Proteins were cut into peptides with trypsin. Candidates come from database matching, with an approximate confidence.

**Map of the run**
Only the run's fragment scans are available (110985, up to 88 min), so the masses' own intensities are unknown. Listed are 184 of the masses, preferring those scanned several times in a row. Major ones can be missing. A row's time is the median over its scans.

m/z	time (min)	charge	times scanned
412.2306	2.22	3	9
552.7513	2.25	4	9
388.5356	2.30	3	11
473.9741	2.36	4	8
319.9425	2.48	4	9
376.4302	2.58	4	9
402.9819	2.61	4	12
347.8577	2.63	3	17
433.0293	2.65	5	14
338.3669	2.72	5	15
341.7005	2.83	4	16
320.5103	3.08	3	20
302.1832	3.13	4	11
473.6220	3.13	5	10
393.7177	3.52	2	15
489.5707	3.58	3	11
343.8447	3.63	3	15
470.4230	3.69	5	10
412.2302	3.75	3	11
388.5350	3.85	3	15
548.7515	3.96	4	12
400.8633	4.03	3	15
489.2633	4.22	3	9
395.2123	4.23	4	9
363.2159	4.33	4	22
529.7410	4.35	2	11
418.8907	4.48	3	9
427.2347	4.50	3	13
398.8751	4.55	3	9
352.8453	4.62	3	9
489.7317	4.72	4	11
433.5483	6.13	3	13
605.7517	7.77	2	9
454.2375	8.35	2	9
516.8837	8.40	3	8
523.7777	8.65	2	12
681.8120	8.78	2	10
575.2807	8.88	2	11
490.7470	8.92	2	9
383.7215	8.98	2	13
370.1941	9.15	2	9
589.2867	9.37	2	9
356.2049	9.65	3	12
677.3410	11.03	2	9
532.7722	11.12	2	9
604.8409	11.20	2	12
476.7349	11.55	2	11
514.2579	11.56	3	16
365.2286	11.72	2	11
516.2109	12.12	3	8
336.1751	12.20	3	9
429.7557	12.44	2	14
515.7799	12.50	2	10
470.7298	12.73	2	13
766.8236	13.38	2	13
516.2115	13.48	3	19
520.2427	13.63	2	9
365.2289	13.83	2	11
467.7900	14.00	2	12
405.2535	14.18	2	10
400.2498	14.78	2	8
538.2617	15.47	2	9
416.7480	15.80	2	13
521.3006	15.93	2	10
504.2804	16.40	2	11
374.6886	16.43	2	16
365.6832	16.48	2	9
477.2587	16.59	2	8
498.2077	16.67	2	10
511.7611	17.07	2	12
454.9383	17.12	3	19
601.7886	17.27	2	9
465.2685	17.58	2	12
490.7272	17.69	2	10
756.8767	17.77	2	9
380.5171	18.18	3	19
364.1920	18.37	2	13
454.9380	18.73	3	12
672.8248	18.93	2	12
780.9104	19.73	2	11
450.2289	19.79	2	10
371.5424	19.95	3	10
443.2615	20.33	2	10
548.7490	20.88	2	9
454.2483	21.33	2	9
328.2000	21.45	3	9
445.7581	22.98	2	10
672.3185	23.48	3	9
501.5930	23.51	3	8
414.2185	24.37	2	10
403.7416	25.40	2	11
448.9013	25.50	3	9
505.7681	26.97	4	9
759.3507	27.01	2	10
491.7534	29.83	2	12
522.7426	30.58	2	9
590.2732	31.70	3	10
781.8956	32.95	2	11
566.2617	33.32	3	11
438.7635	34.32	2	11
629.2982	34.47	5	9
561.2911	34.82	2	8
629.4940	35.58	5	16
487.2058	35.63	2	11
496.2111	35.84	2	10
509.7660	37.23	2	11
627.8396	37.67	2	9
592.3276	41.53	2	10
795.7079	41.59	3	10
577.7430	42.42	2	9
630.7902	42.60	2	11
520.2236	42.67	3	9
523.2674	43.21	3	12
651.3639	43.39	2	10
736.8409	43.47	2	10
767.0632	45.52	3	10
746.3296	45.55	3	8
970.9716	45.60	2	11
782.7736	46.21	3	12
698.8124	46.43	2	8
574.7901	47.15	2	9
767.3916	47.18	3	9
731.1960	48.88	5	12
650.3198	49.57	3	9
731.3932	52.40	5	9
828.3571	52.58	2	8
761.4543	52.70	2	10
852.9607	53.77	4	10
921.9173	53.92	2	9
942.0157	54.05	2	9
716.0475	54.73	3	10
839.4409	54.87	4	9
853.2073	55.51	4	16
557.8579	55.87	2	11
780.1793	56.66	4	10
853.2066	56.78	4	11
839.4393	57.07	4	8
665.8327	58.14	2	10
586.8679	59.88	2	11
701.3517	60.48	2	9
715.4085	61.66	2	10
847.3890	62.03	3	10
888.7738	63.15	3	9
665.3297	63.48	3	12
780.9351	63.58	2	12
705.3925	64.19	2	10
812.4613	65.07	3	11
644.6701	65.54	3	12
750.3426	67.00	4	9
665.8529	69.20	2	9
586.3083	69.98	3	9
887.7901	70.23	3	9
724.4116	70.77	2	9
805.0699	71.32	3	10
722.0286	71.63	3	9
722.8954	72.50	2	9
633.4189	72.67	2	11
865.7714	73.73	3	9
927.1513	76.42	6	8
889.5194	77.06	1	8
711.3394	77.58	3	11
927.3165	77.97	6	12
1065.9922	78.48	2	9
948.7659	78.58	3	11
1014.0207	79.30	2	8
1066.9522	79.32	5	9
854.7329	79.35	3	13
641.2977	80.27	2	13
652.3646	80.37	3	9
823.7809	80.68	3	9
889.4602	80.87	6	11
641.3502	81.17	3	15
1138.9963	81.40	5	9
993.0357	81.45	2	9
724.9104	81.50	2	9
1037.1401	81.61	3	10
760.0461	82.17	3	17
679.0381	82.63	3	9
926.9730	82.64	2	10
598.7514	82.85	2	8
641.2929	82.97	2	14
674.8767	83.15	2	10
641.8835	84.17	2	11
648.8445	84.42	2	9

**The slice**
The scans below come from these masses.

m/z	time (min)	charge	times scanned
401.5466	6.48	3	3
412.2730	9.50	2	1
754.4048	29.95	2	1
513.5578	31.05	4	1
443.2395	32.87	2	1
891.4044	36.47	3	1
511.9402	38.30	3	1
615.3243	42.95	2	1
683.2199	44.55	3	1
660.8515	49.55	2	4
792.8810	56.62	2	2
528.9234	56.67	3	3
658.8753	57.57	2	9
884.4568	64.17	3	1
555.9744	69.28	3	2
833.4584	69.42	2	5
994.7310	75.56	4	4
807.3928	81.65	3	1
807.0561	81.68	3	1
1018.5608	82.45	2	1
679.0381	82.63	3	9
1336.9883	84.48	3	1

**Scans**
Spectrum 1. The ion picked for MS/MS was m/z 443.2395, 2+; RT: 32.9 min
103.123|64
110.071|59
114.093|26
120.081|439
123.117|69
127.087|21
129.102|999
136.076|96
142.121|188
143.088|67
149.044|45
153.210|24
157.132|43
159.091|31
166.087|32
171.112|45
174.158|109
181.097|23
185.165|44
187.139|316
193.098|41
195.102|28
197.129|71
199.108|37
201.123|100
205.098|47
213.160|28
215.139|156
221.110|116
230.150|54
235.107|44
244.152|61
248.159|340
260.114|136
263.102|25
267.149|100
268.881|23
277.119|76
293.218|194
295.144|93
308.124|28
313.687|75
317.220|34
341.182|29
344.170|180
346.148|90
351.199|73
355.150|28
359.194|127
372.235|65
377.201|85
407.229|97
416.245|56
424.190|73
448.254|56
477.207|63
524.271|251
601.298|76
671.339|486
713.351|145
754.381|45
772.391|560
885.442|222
Fragment annotation: immonium F 120.081, y1-H2O 129.102, b2-H2O 197.129, b2 215.139, y2-H2O 230.150, y2 248.159, y3-H2O 359.194, y3 377.201, y4 524.271, y5 671.339, y6-H2O 754.381, y6 772.391
Sequence: ITFFETK, probability 0.99

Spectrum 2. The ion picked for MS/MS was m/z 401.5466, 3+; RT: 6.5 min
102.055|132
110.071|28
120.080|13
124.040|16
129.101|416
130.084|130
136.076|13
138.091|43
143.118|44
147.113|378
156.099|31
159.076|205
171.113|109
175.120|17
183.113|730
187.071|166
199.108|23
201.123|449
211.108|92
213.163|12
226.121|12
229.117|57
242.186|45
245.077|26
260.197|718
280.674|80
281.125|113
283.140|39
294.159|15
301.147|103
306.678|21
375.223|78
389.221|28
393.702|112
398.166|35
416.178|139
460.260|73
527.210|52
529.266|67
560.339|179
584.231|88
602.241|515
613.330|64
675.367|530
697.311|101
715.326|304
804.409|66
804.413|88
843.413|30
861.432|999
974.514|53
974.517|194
Fragment annotation: a1 102.055, y1-H2O 129.101, y1-NH3 130.084, LG-CO internal 143.118, y1 147.113, GE-CO internal 159.076, LG internal 171.113, GE internal 187.071, a2 201.123, b2-H2O 211.108, b2 229.117, y2-H2O 242.186, ED internal 245.077, y2 260.197, y5^2+ 280.674, y3 375.223, y7-H2O^2+ 393.702, DGKD internal 416.178, y5 560.339, y6 675.367, y7 804.409, y8-H2O 843.413, y8 861.432, y9 974.514
Sequence: EVLGEDGKDIK, probability 0.99

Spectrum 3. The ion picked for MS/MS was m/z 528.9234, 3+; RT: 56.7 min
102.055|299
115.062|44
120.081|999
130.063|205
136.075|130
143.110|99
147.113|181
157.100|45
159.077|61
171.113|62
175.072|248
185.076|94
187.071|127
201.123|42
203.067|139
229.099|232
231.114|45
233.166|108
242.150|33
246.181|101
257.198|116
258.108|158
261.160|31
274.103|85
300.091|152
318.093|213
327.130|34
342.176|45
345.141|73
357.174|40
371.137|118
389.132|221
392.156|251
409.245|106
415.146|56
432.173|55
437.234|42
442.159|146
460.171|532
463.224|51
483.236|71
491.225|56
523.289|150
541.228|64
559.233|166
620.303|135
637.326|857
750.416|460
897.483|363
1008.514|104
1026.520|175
Fragment annotation: immonium E 102.055, immonium F 120.081, immonium Y 136.075, y1 147.113, DA-CO internal 159.077, AV internal 171.113, a2 175.072, DA internal 187.071, b2 203.067, FI-CO internal 233.166, AAV internal 242.150, y2 246.181, DAA internal 258.108, FI internal 261.160, SDA internal 274.103, b3 318.093, INN internal 342.176, SDAA internal 345.141, DAAV internal 357.174, b4 389.132, NNY internal 392.156, y3 409.245, a5 432.173, b5-H2O 442.159, b5 460.171, NNYV internal 491.225, y4 523.289, b6-H2O 541.228, b6 559.233, y5-NH3 620.303, y5 637.326, y6 750.416, y7 897.483, y8-H2O 1008.514, y8 1026.520
Sequence: DSDAAVEFINNYVK, probability 0.99

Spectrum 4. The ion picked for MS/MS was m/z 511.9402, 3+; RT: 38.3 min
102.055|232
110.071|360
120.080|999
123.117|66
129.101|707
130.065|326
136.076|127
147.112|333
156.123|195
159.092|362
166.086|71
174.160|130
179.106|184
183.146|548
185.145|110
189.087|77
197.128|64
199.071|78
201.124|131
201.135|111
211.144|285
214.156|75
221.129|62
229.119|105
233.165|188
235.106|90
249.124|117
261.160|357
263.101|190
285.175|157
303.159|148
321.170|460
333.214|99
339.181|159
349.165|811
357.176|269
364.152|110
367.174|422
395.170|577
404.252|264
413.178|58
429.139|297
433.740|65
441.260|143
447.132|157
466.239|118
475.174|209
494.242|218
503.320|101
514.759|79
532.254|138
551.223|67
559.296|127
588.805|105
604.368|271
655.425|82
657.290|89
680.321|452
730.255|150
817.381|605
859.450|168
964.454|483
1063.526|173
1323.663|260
Fragment annotation: immonium H 110.071, immonium F 120.080, y1-H2O 129.101, y1 147.112, y3-H2O^2+ 159.092, a2 183.146, b2 211.144, y11^2+ 532.254, y12^2+ 588.805, y8 680.321, y9 817.381, y10 964.454, y11 1063.526, y13 1323.663
Sequence: PLFLVFHGGSGSSTK, probability 0.95

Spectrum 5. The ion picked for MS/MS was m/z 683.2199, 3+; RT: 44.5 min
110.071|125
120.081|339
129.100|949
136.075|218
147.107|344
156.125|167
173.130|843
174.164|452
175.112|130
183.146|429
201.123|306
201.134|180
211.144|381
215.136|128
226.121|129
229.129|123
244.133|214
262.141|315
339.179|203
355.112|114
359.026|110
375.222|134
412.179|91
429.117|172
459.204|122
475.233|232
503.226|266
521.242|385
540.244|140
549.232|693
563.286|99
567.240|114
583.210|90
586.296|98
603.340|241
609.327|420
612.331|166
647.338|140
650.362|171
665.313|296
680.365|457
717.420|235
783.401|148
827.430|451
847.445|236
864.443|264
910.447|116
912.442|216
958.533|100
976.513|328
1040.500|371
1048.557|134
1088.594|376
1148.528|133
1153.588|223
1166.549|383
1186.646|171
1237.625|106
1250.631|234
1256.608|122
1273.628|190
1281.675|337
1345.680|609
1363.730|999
Fragment annotation: none
Sequence: unidentified

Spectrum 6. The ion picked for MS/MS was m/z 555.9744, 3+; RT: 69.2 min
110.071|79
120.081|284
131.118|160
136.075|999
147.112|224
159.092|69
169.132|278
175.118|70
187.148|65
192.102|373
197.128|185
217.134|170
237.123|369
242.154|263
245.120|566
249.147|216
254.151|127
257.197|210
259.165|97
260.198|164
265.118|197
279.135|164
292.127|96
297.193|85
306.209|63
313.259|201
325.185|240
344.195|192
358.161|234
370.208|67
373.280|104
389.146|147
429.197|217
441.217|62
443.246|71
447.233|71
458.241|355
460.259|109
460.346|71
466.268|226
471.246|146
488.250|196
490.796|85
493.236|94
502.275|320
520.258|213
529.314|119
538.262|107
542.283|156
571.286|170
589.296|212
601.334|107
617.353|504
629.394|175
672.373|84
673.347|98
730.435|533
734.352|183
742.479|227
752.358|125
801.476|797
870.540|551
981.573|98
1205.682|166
Fragment annotation: immonium Y 136.075, y1 147.112, a2 237.123, PVG internal 254.151, y2 260.198, b2 265.118, GAY internal 292.127, PVGA internal 325.185, IDE internal 358.161, y3 373.280, AIDE internal 429.197, IDEI internal 471.246, PVGAY internal 488.250, b6-H2O 571.286, b6 589.296, PVGAYL internal 601.334, y5 617.353, y6 730.435, b7-H2O 734.352, b7 752.358, y7 801.476, y11 1205.682
Sequence: YTPVGAYLAIDEIIK, probability 0.99

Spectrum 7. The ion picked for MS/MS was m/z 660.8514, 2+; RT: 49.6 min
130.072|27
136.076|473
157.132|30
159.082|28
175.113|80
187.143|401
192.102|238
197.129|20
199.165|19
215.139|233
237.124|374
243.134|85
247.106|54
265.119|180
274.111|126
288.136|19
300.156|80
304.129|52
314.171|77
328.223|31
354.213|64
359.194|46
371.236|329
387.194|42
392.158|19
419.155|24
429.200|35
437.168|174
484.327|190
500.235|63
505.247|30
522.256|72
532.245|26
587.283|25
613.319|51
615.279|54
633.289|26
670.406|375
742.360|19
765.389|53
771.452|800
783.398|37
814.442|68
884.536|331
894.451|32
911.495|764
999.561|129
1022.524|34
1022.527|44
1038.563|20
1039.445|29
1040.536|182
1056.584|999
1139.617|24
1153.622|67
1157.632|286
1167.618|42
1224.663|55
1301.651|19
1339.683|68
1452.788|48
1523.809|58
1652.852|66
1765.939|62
Fragment annotation: immonium Y 136.076, IT-CO internal 187.143, PV internal 197.129, IT internal 215.139, a2 237.124, b2-H2O 247.106, b2 265.119, TW internal 288.136, b3-H2O 304.129, y3-NH3 354.213, y3 371.236, b4-H2O 419.155, b4 437.168, y4 484.327, b5-H2O 532.245, b6-H2O 633.289, y5 670.406, y6 771.452, y7 884.536, y8 999.561, y9 1056.584, y10-H2O 1139.617, y10 1157.632
Sequence: YTGDITWLPVR, probability 0.99

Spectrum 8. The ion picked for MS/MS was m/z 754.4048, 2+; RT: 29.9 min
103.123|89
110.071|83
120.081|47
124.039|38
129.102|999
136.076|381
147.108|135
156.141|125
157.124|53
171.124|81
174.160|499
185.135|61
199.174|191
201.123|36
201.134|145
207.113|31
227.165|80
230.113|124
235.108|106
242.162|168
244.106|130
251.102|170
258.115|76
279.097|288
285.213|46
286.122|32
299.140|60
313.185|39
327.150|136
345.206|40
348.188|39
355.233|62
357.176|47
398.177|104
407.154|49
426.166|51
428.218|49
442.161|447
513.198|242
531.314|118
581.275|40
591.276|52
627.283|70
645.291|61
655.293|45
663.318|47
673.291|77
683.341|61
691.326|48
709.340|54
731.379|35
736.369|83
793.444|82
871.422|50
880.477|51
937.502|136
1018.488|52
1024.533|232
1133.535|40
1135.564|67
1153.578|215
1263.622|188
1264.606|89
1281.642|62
Fragment annotation: y1-H2O 129.102, immonium Y 136.076, b3 355.233, y5 531.314, y7 793.444, y8 880.477, y9 937.502, y10 1024.533, y11-H2O 1135.564, y11 1153.578, y12-H2O 1263.622, y12-NH3 1264.606, y12 1281.642
Sequence: LLQESGSYVGEVVK, probability 0.99

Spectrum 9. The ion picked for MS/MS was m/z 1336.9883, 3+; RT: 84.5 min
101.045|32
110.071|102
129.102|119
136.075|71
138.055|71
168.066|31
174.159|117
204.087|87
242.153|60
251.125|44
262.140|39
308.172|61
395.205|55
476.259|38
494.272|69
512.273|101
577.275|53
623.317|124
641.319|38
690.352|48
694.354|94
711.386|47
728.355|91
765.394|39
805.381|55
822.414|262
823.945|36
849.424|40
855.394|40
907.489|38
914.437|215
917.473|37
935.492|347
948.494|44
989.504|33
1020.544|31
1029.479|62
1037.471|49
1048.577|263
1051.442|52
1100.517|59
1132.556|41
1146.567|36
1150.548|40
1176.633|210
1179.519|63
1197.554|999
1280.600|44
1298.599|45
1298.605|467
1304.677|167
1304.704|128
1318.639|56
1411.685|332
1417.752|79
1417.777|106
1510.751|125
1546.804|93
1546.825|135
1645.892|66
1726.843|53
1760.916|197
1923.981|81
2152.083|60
Fragment annotation: immonium H 110.071, y1-H2O 129.102, immonium Y 136.075, y2 262.140, b3 308.172, b4 395.205, b5-H2O 476.259, b5 494.272, b6 623.317, y5 641.319, b7 694.354, y6 728.355, b14-NH3^2+ 765.394, b8-NH3 805.381, b8 822.414, y15-NH3^2+ 855.394, y7 914.437, b9-H2O 917.473, b9 935.492, y8 1029.479, b10 1048.577, y9 1100.517, b20-NH3^2+ 1132.556, b11 1176.633, y10 1197.554, y11-H2O 1280.600, y11 1298.599, b12 1304.704, y12 1411.685, b13 1417.777, y13 1510.751, b14 1546.825, b15 1645.892, y15 1726.843, b16 1760.916, b17 1923.981, b19 2152.083
Sequence: IGHSVEAQILQQLEVDYIDESEVLTPADWSEHIDK picked at isotope +2, probability 0.99

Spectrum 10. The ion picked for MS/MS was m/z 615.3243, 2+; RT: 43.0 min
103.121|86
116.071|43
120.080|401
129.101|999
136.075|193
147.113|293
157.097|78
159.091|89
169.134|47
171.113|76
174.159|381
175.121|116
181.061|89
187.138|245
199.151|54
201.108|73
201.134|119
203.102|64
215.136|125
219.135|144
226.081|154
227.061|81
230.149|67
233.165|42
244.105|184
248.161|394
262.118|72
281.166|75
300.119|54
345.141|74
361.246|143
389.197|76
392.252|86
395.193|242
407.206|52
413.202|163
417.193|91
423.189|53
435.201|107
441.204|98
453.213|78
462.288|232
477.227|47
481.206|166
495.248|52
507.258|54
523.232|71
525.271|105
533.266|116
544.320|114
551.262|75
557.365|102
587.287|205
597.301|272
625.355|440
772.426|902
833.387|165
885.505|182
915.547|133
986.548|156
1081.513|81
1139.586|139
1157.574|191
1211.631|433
Fragment annotation: immonium F 120.080, y1-H2O 129.101, immonium Y 136.075, y1 147.113, b2-H2O 226.081, y2-H2O 230.149, y2 248.161, b3 345.141, y3 361.246, b4-NH3 441.204, y4 462.288, TIFY internal 525.271, b5-H2O 587.287, y5 625.355, y6 772.426, y7 885.505, y8 986.548
Sequence: QDTIFYTLTK, probability 0.99

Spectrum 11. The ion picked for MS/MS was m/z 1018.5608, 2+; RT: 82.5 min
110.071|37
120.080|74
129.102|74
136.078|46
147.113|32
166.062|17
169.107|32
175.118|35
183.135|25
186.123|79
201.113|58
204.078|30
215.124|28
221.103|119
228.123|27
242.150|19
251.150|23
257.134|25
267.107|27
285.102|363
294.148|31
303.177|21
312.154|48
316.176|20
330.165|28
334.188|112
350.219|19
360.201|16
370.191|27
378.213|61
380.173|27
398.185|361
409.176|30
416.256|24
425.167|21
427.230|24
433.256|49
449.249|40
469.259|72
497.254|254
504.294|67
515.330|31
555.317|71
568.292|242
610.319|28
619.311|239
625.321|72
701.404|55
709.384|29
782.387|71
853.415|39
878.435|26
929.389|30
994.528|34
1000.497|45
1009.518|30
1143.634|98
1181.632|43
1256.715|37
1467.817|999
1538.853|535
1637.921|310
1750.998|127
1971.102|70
Fragment annotation: immonium H 110.071, y1 175.118, b2-CH4SO 221.103, IGA internal 242.150, HL internal 251.150, b2 285.102, y3 303.177, LSE-H2O internal 312.154, LSE internal 330.165, b3-CH4SO 334.188, HLV internal 350.219, a3 370.191, b3-H2O 380.173, b3 398.185, b4-CH4SO 433.256, a4 469.259, b4 497.254, b5-CH4SO 504.294, y5 515.330, b5 568.292, y11 1143.634, y12 1256.715, y14 1467.817, y15 1538.853, y16 1637.921, y17 1750.998
Sequence: M(+15.99)HLVAPNLSELIGEVIGAR picked at isotope +1, probability 0.99

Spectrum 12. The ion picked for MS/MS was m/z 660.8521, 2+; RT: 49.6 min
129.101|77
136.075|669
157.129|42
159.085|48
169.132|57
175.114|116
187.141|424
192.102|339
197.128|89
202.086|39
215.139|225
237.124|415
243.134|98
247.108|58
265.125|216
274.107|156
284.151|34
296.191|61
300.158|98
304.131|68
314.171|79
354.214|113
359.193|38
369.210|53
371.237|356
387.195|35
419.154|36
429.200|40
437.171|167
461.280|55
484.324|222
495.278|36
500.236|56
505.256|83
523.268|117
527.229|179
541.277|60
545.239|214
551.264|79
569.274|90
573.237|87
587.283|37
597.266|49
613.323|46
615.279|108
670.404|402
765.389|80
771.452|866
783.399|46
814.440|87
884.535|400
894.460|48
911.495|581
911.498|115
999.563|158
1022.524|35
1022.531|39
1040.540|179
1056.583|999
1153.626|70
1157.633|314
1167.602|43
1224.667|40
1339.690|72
Same precursor as scan 7 and at about the same time. Shared peaks include that scan's y3, y4, y5, y6, y7, y8, y9 and y10.
Fragment annotation: immonium Y 136.075, PV-CO internal 169.132, PV internal 197.128, IT internal 215.139, a2 237.124, b2-H2O 247.108, b3-H2O 304.131, y3-NH3 354.214, y3 371.237, b4-H2O 419.154, b4 437.171, y4 484.324, y5 670.404, y6 771.452, y7 884.535, y8 999.563, y9 1056.583, y10 1157.633
Sequence: YTGDITWLPVR, probability 0.99

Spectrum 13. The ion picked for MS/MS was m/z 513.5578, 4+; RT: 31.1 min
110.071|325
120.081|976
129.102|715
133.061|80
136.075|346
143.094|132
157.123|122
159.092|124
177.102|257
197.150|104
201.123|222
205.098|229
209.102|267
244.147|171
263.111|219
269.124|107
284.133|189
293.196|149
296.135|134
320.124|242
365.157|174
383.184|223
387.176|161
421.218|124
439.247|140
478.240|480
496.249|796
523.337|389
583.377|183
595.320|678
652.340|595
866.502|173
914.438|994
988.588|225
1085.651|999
Fragment annotation: immonium Y 136.075, b5 583.377, b8 866.502, y9 988.588, y10 1085.651
Sequence: KIVEIPGEVPPGKYVVVAR picked at isotope +1, probability 0.60 or anything else, probability 0.40

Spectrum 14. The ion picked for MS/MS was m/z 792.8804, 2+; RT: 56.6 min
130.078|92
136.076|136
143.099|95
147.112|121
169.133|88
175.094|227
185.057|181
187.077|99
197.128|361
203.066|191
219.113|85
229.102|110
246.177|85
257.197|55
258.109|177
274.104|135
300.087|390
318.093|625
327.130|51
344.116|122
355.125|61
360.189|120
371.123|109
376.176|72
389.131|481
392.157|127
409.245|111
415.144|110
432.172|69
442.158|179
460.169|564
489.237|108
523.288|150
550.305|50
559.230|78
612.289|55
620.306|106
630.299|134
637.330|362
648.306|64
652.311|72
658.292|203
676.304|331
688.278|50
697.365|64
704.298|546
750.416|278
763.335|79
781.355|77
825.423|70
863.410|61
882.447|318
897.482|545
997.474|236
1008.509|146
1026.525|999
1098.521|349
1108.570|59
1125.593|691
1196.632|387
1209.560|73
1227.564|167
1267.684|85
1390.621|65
The same neutral mass as scan 3, at another charge and at about the same time. Shared peaks include scan 3's b6, y1, y3, y4, y5, y6, y7 and y8.
Fragment annotation: immonium Y 136.076, y1 147.112, b2-H2O 185.057, b2 203.066, DAA internal 258.109, SDA internal 274.104, b3 318.093, b4-H2O 371.123, b4 389.131, NNY internal 392.157, y3 409.245, a5 432.172, b5-H2O 442.158, b5 460.169, y4 523.288, b6 559.230, y5-NH3 620.306, y5 637.330, b7 688.278, y6 750.416, y7 897.482, y8-H2O 1008.509, y8 1026.525, y9-NH3 1108.570, y9 1125.593, y10 1196.632
Sequence: DSDAAVEFINNYVK, probability 0.99

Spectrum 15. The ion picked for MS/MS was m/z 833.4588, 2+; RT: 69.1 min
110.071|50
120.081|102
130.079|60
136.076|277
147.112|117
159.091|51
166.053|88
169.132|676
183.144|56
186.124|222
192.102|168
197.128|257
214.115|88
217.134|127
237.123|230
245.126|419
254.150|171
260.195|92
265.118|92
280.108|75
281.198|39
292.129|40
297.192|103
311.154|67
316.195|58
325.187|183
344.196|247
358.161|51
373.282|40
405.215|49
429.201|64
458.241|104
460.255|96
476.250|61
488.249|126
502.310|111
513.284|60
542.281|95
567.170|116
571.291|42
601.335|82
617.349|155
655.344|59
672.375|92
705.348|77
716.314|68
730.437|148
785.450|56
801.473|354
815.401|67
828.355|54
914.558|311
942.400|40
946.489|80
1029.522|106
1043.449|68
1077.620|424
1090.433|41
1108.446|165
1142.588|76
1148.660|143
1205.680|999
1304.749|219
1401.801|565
The same neutral mass as scan 6, at another charge and at about the same time. The peaks in common include scan 6's b2, y1, y2, y3, y5, y6, y7 and y11.
Fragment annotation: immonium Y 136.076, y1 147.112, PV internal 197.128, a2 237.123, PVG internal 254.150, y2 260.195, b2 265.118, GAY internal 292.129, PVGA internal 325.187, IDE internal 358.161, y3 373.282, GAYL internal 405.215, AIDE internal 429.201, PVGAY internal 488.249, b6-H2O 571.291, PVGAYL internal 601.335, y5 617.349, y6 730.437, y7 801.473, y8 914.558, y9 1077.620, y10 1148.660, y11 1205.680, y12 1304.749, y13 1401.801
Sequence: YTPVGAYLAIDEIIK, probability 0.99

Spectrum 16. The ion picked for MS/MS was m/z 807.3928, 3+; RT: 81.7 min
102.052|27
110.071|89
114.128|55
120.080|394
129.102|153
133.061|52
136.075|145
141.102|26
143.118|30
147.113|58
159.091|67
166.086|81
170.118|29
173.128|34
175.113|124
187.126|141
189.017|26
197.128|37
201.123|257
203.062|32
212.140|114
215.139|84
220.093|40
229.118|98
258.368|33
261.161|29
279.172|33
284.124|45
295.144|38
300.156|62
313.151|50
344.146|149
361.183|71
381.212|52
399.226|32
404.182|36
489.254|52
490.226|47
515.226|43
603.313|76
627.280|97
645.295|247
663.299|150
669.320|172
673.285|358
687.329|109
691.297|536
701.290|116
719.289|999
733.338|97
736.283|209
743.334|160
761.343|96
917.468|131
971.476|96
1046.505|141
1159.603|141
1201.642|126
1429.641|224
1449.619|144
Fragment annotation: immonium F 120.080, immonium W 159.091, a2 201.123, b2 229.118, LEG internal 300.156, b3 344.146, y3 361.183, y4 490.226, DVNW internal 515.226, y5 603.313, b6 743.334, y8 917.468, y9 1046.505, y10 1159.603
Sequence: DIDVNWFNQQLENISLEGER picked at isotope +1, probability 0.90

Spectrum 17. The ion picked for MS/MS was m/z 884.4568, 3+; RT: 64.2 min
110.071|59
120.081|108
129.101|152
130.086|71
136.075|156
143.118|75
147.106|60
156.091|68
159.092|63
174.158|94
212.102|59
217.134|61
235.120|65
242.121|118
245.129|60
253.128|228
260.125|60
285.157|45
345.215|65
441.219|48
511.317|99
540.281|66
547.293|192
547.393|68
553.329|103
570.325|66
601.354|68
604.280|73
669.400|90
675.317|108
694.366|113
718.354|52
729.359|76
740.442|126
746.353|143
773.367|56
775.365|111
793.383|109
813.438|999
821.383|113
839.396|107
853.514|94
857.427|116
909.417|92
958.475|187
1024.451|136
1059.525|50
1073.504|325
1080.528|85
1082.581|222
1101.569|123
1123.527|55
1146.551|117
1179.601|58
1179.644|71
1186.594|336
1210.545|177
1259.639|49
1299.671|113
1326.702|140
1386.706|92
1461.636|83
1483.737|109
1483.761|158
Fragment annotation: immonium F 120.081, y1-H2O 129.101, y1-NH3 130.086, immonium Y 136.075, PF-CO internal 217.134, PF internal 245.129, y3 441.219, y4-CH4SO 540.281, b5 570.325, y4 604.280, b6 669.400, y5 675.317, b7 740.442, y6 746.353, y13-H2O^2+ 775.365, b15^2+ 813.438, b8 853.514, y7 909.417, y8 1024.451, b10 1082.581, y9 1123.527, y10-CH4SO 1146.551, b11 1179.644, y10 1210.545, y11-CH4SO 1259.639, b12 1326.702
Sequence: KNIDVVAINDPFISVDYAAYM(+15.99)FK picked at isotope +2, probability 0.90

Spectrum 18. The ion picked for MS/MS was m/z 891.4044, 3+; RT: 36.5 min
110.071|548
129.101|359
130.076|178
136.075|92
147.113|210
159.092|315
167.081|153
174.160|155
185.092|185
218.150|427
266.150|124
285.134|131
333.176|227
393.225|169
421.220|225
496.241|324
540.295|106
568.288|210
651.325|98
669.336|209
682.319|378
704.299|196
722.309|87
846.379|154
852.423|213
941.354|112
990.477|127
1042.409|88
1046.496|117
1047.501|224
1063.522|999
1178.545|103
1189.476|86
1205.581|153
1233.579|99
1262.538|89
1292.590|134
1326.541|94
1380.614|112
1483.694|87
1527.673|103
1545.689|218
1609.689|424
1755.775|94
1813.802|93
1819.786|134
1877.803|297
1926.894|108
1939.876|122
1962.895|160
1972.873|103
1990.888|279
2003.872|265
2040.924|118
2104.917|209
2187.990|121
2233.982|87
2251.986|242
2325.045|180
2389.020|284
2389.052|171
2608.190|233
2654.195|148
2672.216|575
Fragment annotation: immonium H 110.071, y1-H2O 129.101, immonium Y 136.075, y1 147.113, immonium W 159.092, b2-H2O 167.081, b2 185.092, y2 218.150, b3-H2O 266.150, HF internal 285.134, y3 333.176, a4 393.225, b4 421.220, y4 496.241, a5 540.295, b5 568.288, b6-H2O 651.325, b6 669.336, y5 682.319, y7 852.423, b9 990.477, y9-NH3 1046.496, b10 1047.501, y9 1063.522, y10 1178.545, a11 1205.581, b11 1233.579, y11 1292.590, b12 1380.614, b14-CH4SO 1545.689, b14 1609.689, b17-CH4SO 1813.802, y15 1819.786, b17 1877.803, b18-CH4SO 1926.894, y17-CH4SO 1939.876, a18 1962.895, b18-H2O 1972.873, b18 1990.888, y17 2003.872, y18-CH4SO 2040.924, y18 2104.917, y19-CH4SO 2187.990, y19-H2O 2233.982, y19 2251.986, y20-CH4SO 2325.045, y20 2389.052, p 2672.216
Sequence: PSVHFTPSHGWM(+15.99)NDPNGLWYDAK, probability 0.98

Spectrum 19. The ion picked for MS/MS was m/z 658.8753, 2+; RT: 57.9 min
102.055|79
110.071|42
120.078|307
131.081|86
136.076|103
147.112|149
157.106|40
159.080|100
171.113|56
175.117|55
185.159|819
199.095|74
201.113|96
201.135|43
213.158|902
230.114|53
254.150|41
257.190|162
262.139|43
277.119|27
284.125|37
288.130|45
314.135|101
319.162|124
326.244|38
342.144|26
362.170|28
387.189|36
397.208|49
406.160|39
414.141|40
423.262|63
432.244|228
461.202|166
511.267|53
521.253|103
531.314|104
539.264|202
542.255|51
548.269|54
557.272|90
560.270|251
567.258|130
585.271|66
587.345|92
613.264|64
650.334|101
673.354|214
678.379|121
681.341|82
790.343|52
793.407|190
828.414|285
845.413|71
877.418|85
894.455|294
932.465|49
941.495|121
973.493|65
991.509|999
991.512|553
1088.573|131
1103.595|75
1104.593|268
Fragment annotation: immonium F 120.078, y1 147.112, IG internal 171.113, b2 213.158, y2 262.139, PTD internal 314.135, y3 319.162, b3 326.244, DFV internal 362.170, y7^2+ 397.208, y4 432.244, PTDF internal 461.202, y5 531.314, PTDFV internal 560.270, PTDFVI internal 673.354, y6 678.379, y7 793.407, y8 894.455, y9-H2O 973.493, y9 991.509, y10 1104.593
Sequence: IVLPTDFVIGDK, probability 0.99

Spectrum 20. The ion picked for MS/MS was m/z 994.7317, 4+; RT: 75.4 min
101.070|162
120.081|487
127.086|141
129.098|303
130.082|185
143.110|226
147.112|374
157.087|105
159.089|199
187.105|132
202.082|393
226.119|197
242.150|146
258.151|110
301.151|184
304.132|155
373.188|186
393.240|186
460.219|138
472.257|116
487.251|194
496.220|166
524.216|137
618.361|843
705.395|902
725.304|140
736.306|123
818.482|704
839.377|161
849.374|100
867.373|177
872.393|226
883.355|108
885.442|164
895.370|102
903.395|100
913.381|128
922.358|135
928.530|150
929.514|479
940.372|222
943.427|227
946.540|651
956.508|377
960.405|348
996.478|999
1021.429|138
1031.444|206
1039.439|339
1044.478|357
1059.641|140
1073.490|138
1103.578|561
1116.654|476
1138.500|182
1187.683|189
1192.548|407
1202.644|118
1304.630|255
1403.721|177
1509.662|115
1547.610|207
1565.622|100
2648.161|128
Fragment annotation: immonium Q 101.070, immonium F 120.081, y1 147.112, PQ internal 226.119, IQ internal 242.150, b3 304.132, PQF internal 373.188, b5-CH4SO 460.219, PQFV internal 472.257, a5 496.220, b5 524.216, y5 618.361, y6 705.395, b7-H2O 736.306, y7 818.482, b9-H2O 922.358, y8-H2O 928.530, y8-NH3 929.514, b9 940.372, y8 946.540, b10-H2O 1021.429, b10 1039.439, y10 1116.654, b11 1138.500, y11 1187.683
Sequence: GVM(+15.99)GYTEDAVVSSDFLGDTHSSIFDAAAGIQLSPQFVK, probability 0.90

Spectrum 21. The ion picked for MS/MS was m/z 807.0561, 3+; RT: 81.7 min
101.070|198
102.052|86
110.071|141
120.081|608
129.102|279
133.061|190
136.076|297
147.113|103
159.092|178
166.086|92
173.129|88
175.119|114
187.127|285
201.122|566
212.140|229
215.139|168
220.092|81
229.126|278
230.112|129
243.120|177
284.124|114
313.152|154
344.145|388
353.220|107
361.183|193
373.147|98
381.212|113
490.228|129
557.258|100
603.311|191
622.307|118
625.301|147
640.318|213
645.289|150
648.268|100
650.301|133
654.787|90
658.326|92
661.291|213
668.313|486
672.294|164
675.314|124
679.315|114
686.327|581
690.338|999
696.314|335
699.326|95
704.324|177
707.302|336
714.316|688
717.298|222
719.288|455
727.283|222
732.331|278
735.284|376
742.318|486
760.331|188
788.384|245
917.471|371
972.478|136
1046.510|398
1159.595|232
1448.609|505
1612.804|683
Fragment annotation: immonium Q 101.070, immonium F 120.081, immonium W 159.092, y1 175.119, a2 201.122, b3 344.145, y3 361.183, y4 490.228, b5 557.258, y5 603.311, y6 690.338, y8 917.471, y9 1046.510, y10 1159.595
Sequence: DIDVNWFNQQLENISLEGER, probability 0.98

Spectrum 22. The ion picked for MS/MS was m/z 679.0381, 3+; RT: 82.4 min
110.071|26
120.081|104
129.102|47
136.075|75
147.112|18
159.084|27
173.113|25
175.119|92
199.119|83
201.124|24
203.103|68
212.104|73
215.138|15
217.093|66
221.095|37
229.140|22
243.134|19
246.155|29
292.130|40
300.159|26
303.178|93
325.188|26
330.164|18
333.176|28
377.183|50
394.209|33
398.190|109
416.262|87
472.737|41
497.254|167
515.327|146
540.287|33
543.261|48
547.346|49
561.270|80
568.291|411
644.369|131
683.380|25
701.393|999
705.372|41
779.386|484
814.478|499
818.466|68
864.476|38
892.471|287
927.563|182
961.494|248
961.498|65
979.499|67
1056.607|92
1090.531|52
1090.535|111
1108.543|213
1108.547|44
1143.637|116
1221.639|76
Fragment annotation: immonium H 110.071, y1 175.119, LS internal 201.124, PN internal 212.104, EL-CO internal 215.138, EL internal 243.134, y2 246.155, y3 303.178, PNL internal 325.188, LSE internal 330.164, b6^2+ 333.176, b3 398.190, y4 416.262, b4 497.254, y5 515.327, b5 568.291, y6 644.369, y7-H2O 683.380, y7 701.393, b7 779.386, y8 814.478, a8 864.476, b8 892.471, y9 927.563, b9-H2O 961.494, b9 979.499, y10 1056.607, b10-H2O 1090.535, b10 1108.547, y11 1143.637, b11 1221.639
Sequence: M(+15.99)HLVAPNLSELIGEVIGAR, probability 0.99

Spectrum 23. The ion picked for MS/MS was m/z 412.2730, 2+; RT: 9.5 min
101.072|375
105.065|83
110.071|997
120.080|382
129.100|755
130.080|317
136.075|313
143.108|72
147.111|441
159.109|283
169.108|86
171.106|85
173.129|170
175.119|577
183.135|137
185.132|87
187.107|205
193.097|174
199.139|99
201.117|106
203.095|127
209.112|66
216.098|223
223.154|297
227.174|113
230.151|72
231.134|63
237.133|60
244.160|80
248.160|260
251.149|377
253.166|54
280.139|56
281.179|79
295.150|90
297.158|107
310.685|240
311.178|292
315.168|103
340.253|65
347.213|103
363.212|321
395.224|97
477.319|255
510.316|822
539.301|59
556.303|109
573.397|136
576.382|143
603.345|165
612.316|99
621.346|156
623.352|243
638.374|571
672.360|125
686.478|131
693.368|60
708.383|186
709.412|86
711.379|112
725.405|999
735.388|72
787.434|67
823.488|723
Fragment annotation: immonium H 110.071, y1 147.111, a2 223.154, y2-H2O 230.151, y2-NH3 231.134, y2 248.160, b2 251.149, b4 477.319, y5 573.397, b5 576.382, y6 686.478
Sequence: HLILVTK, probability 0.95

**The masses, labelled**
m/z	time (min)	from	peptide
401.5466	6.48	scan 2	EVLGEDGKDIK
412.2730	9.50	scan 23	HLILVTK
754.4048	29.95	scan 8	LLQESGSYVGEVVK
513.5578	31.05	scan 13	KIVEIPGEVPPGKYVVVAR picked at isotope +1 (uncertain)
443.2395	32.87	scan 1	ITFFETK
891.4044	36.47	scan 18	PSVHFTPSHGWM(+15.99)NDPNGLWYDAK
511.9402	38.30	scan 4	PLFLVFHGGSGSSTK
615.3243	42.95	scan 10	QDTIFYTLTK
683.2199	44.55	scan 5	not assigned
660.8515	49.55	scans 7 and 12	YTGDITWLPVR
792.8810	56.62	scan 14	DSDAAVEFINNYVK
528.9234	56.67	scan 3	DSDAAVEFINNYVK
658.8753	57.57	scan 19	IVLPTDFVIGDK
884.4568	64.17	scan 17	KNIDVVAINDPFISVDYAAYM(+15.99)FK picked at isotope +2
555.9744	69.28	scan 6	YTPVGAYLAIDEIIK
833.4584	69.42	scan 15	YTPVGAYLAIDEIIK
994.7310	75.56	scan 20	GVM(+15.99)GYTEDAVVSSDFLGDTHSSIFDAAAGIQLSPQFVK
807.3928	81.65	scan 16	DIDVNWFNQQLENISLEGER picked at isotope +1
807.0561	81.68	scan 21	DIDVNWFNQQLENISLEGER
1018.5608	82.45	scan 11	M(+15.99)HLVAPNLSELIGEVIGAR picked at isotope +1
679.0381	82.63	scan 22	M(+15.99)HLVAPNLSELIGEVIGAR
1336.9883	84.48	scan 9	IGHSVEAQILQQLEVDYIDESEVLTPADWSEHIDK picked at isotope +2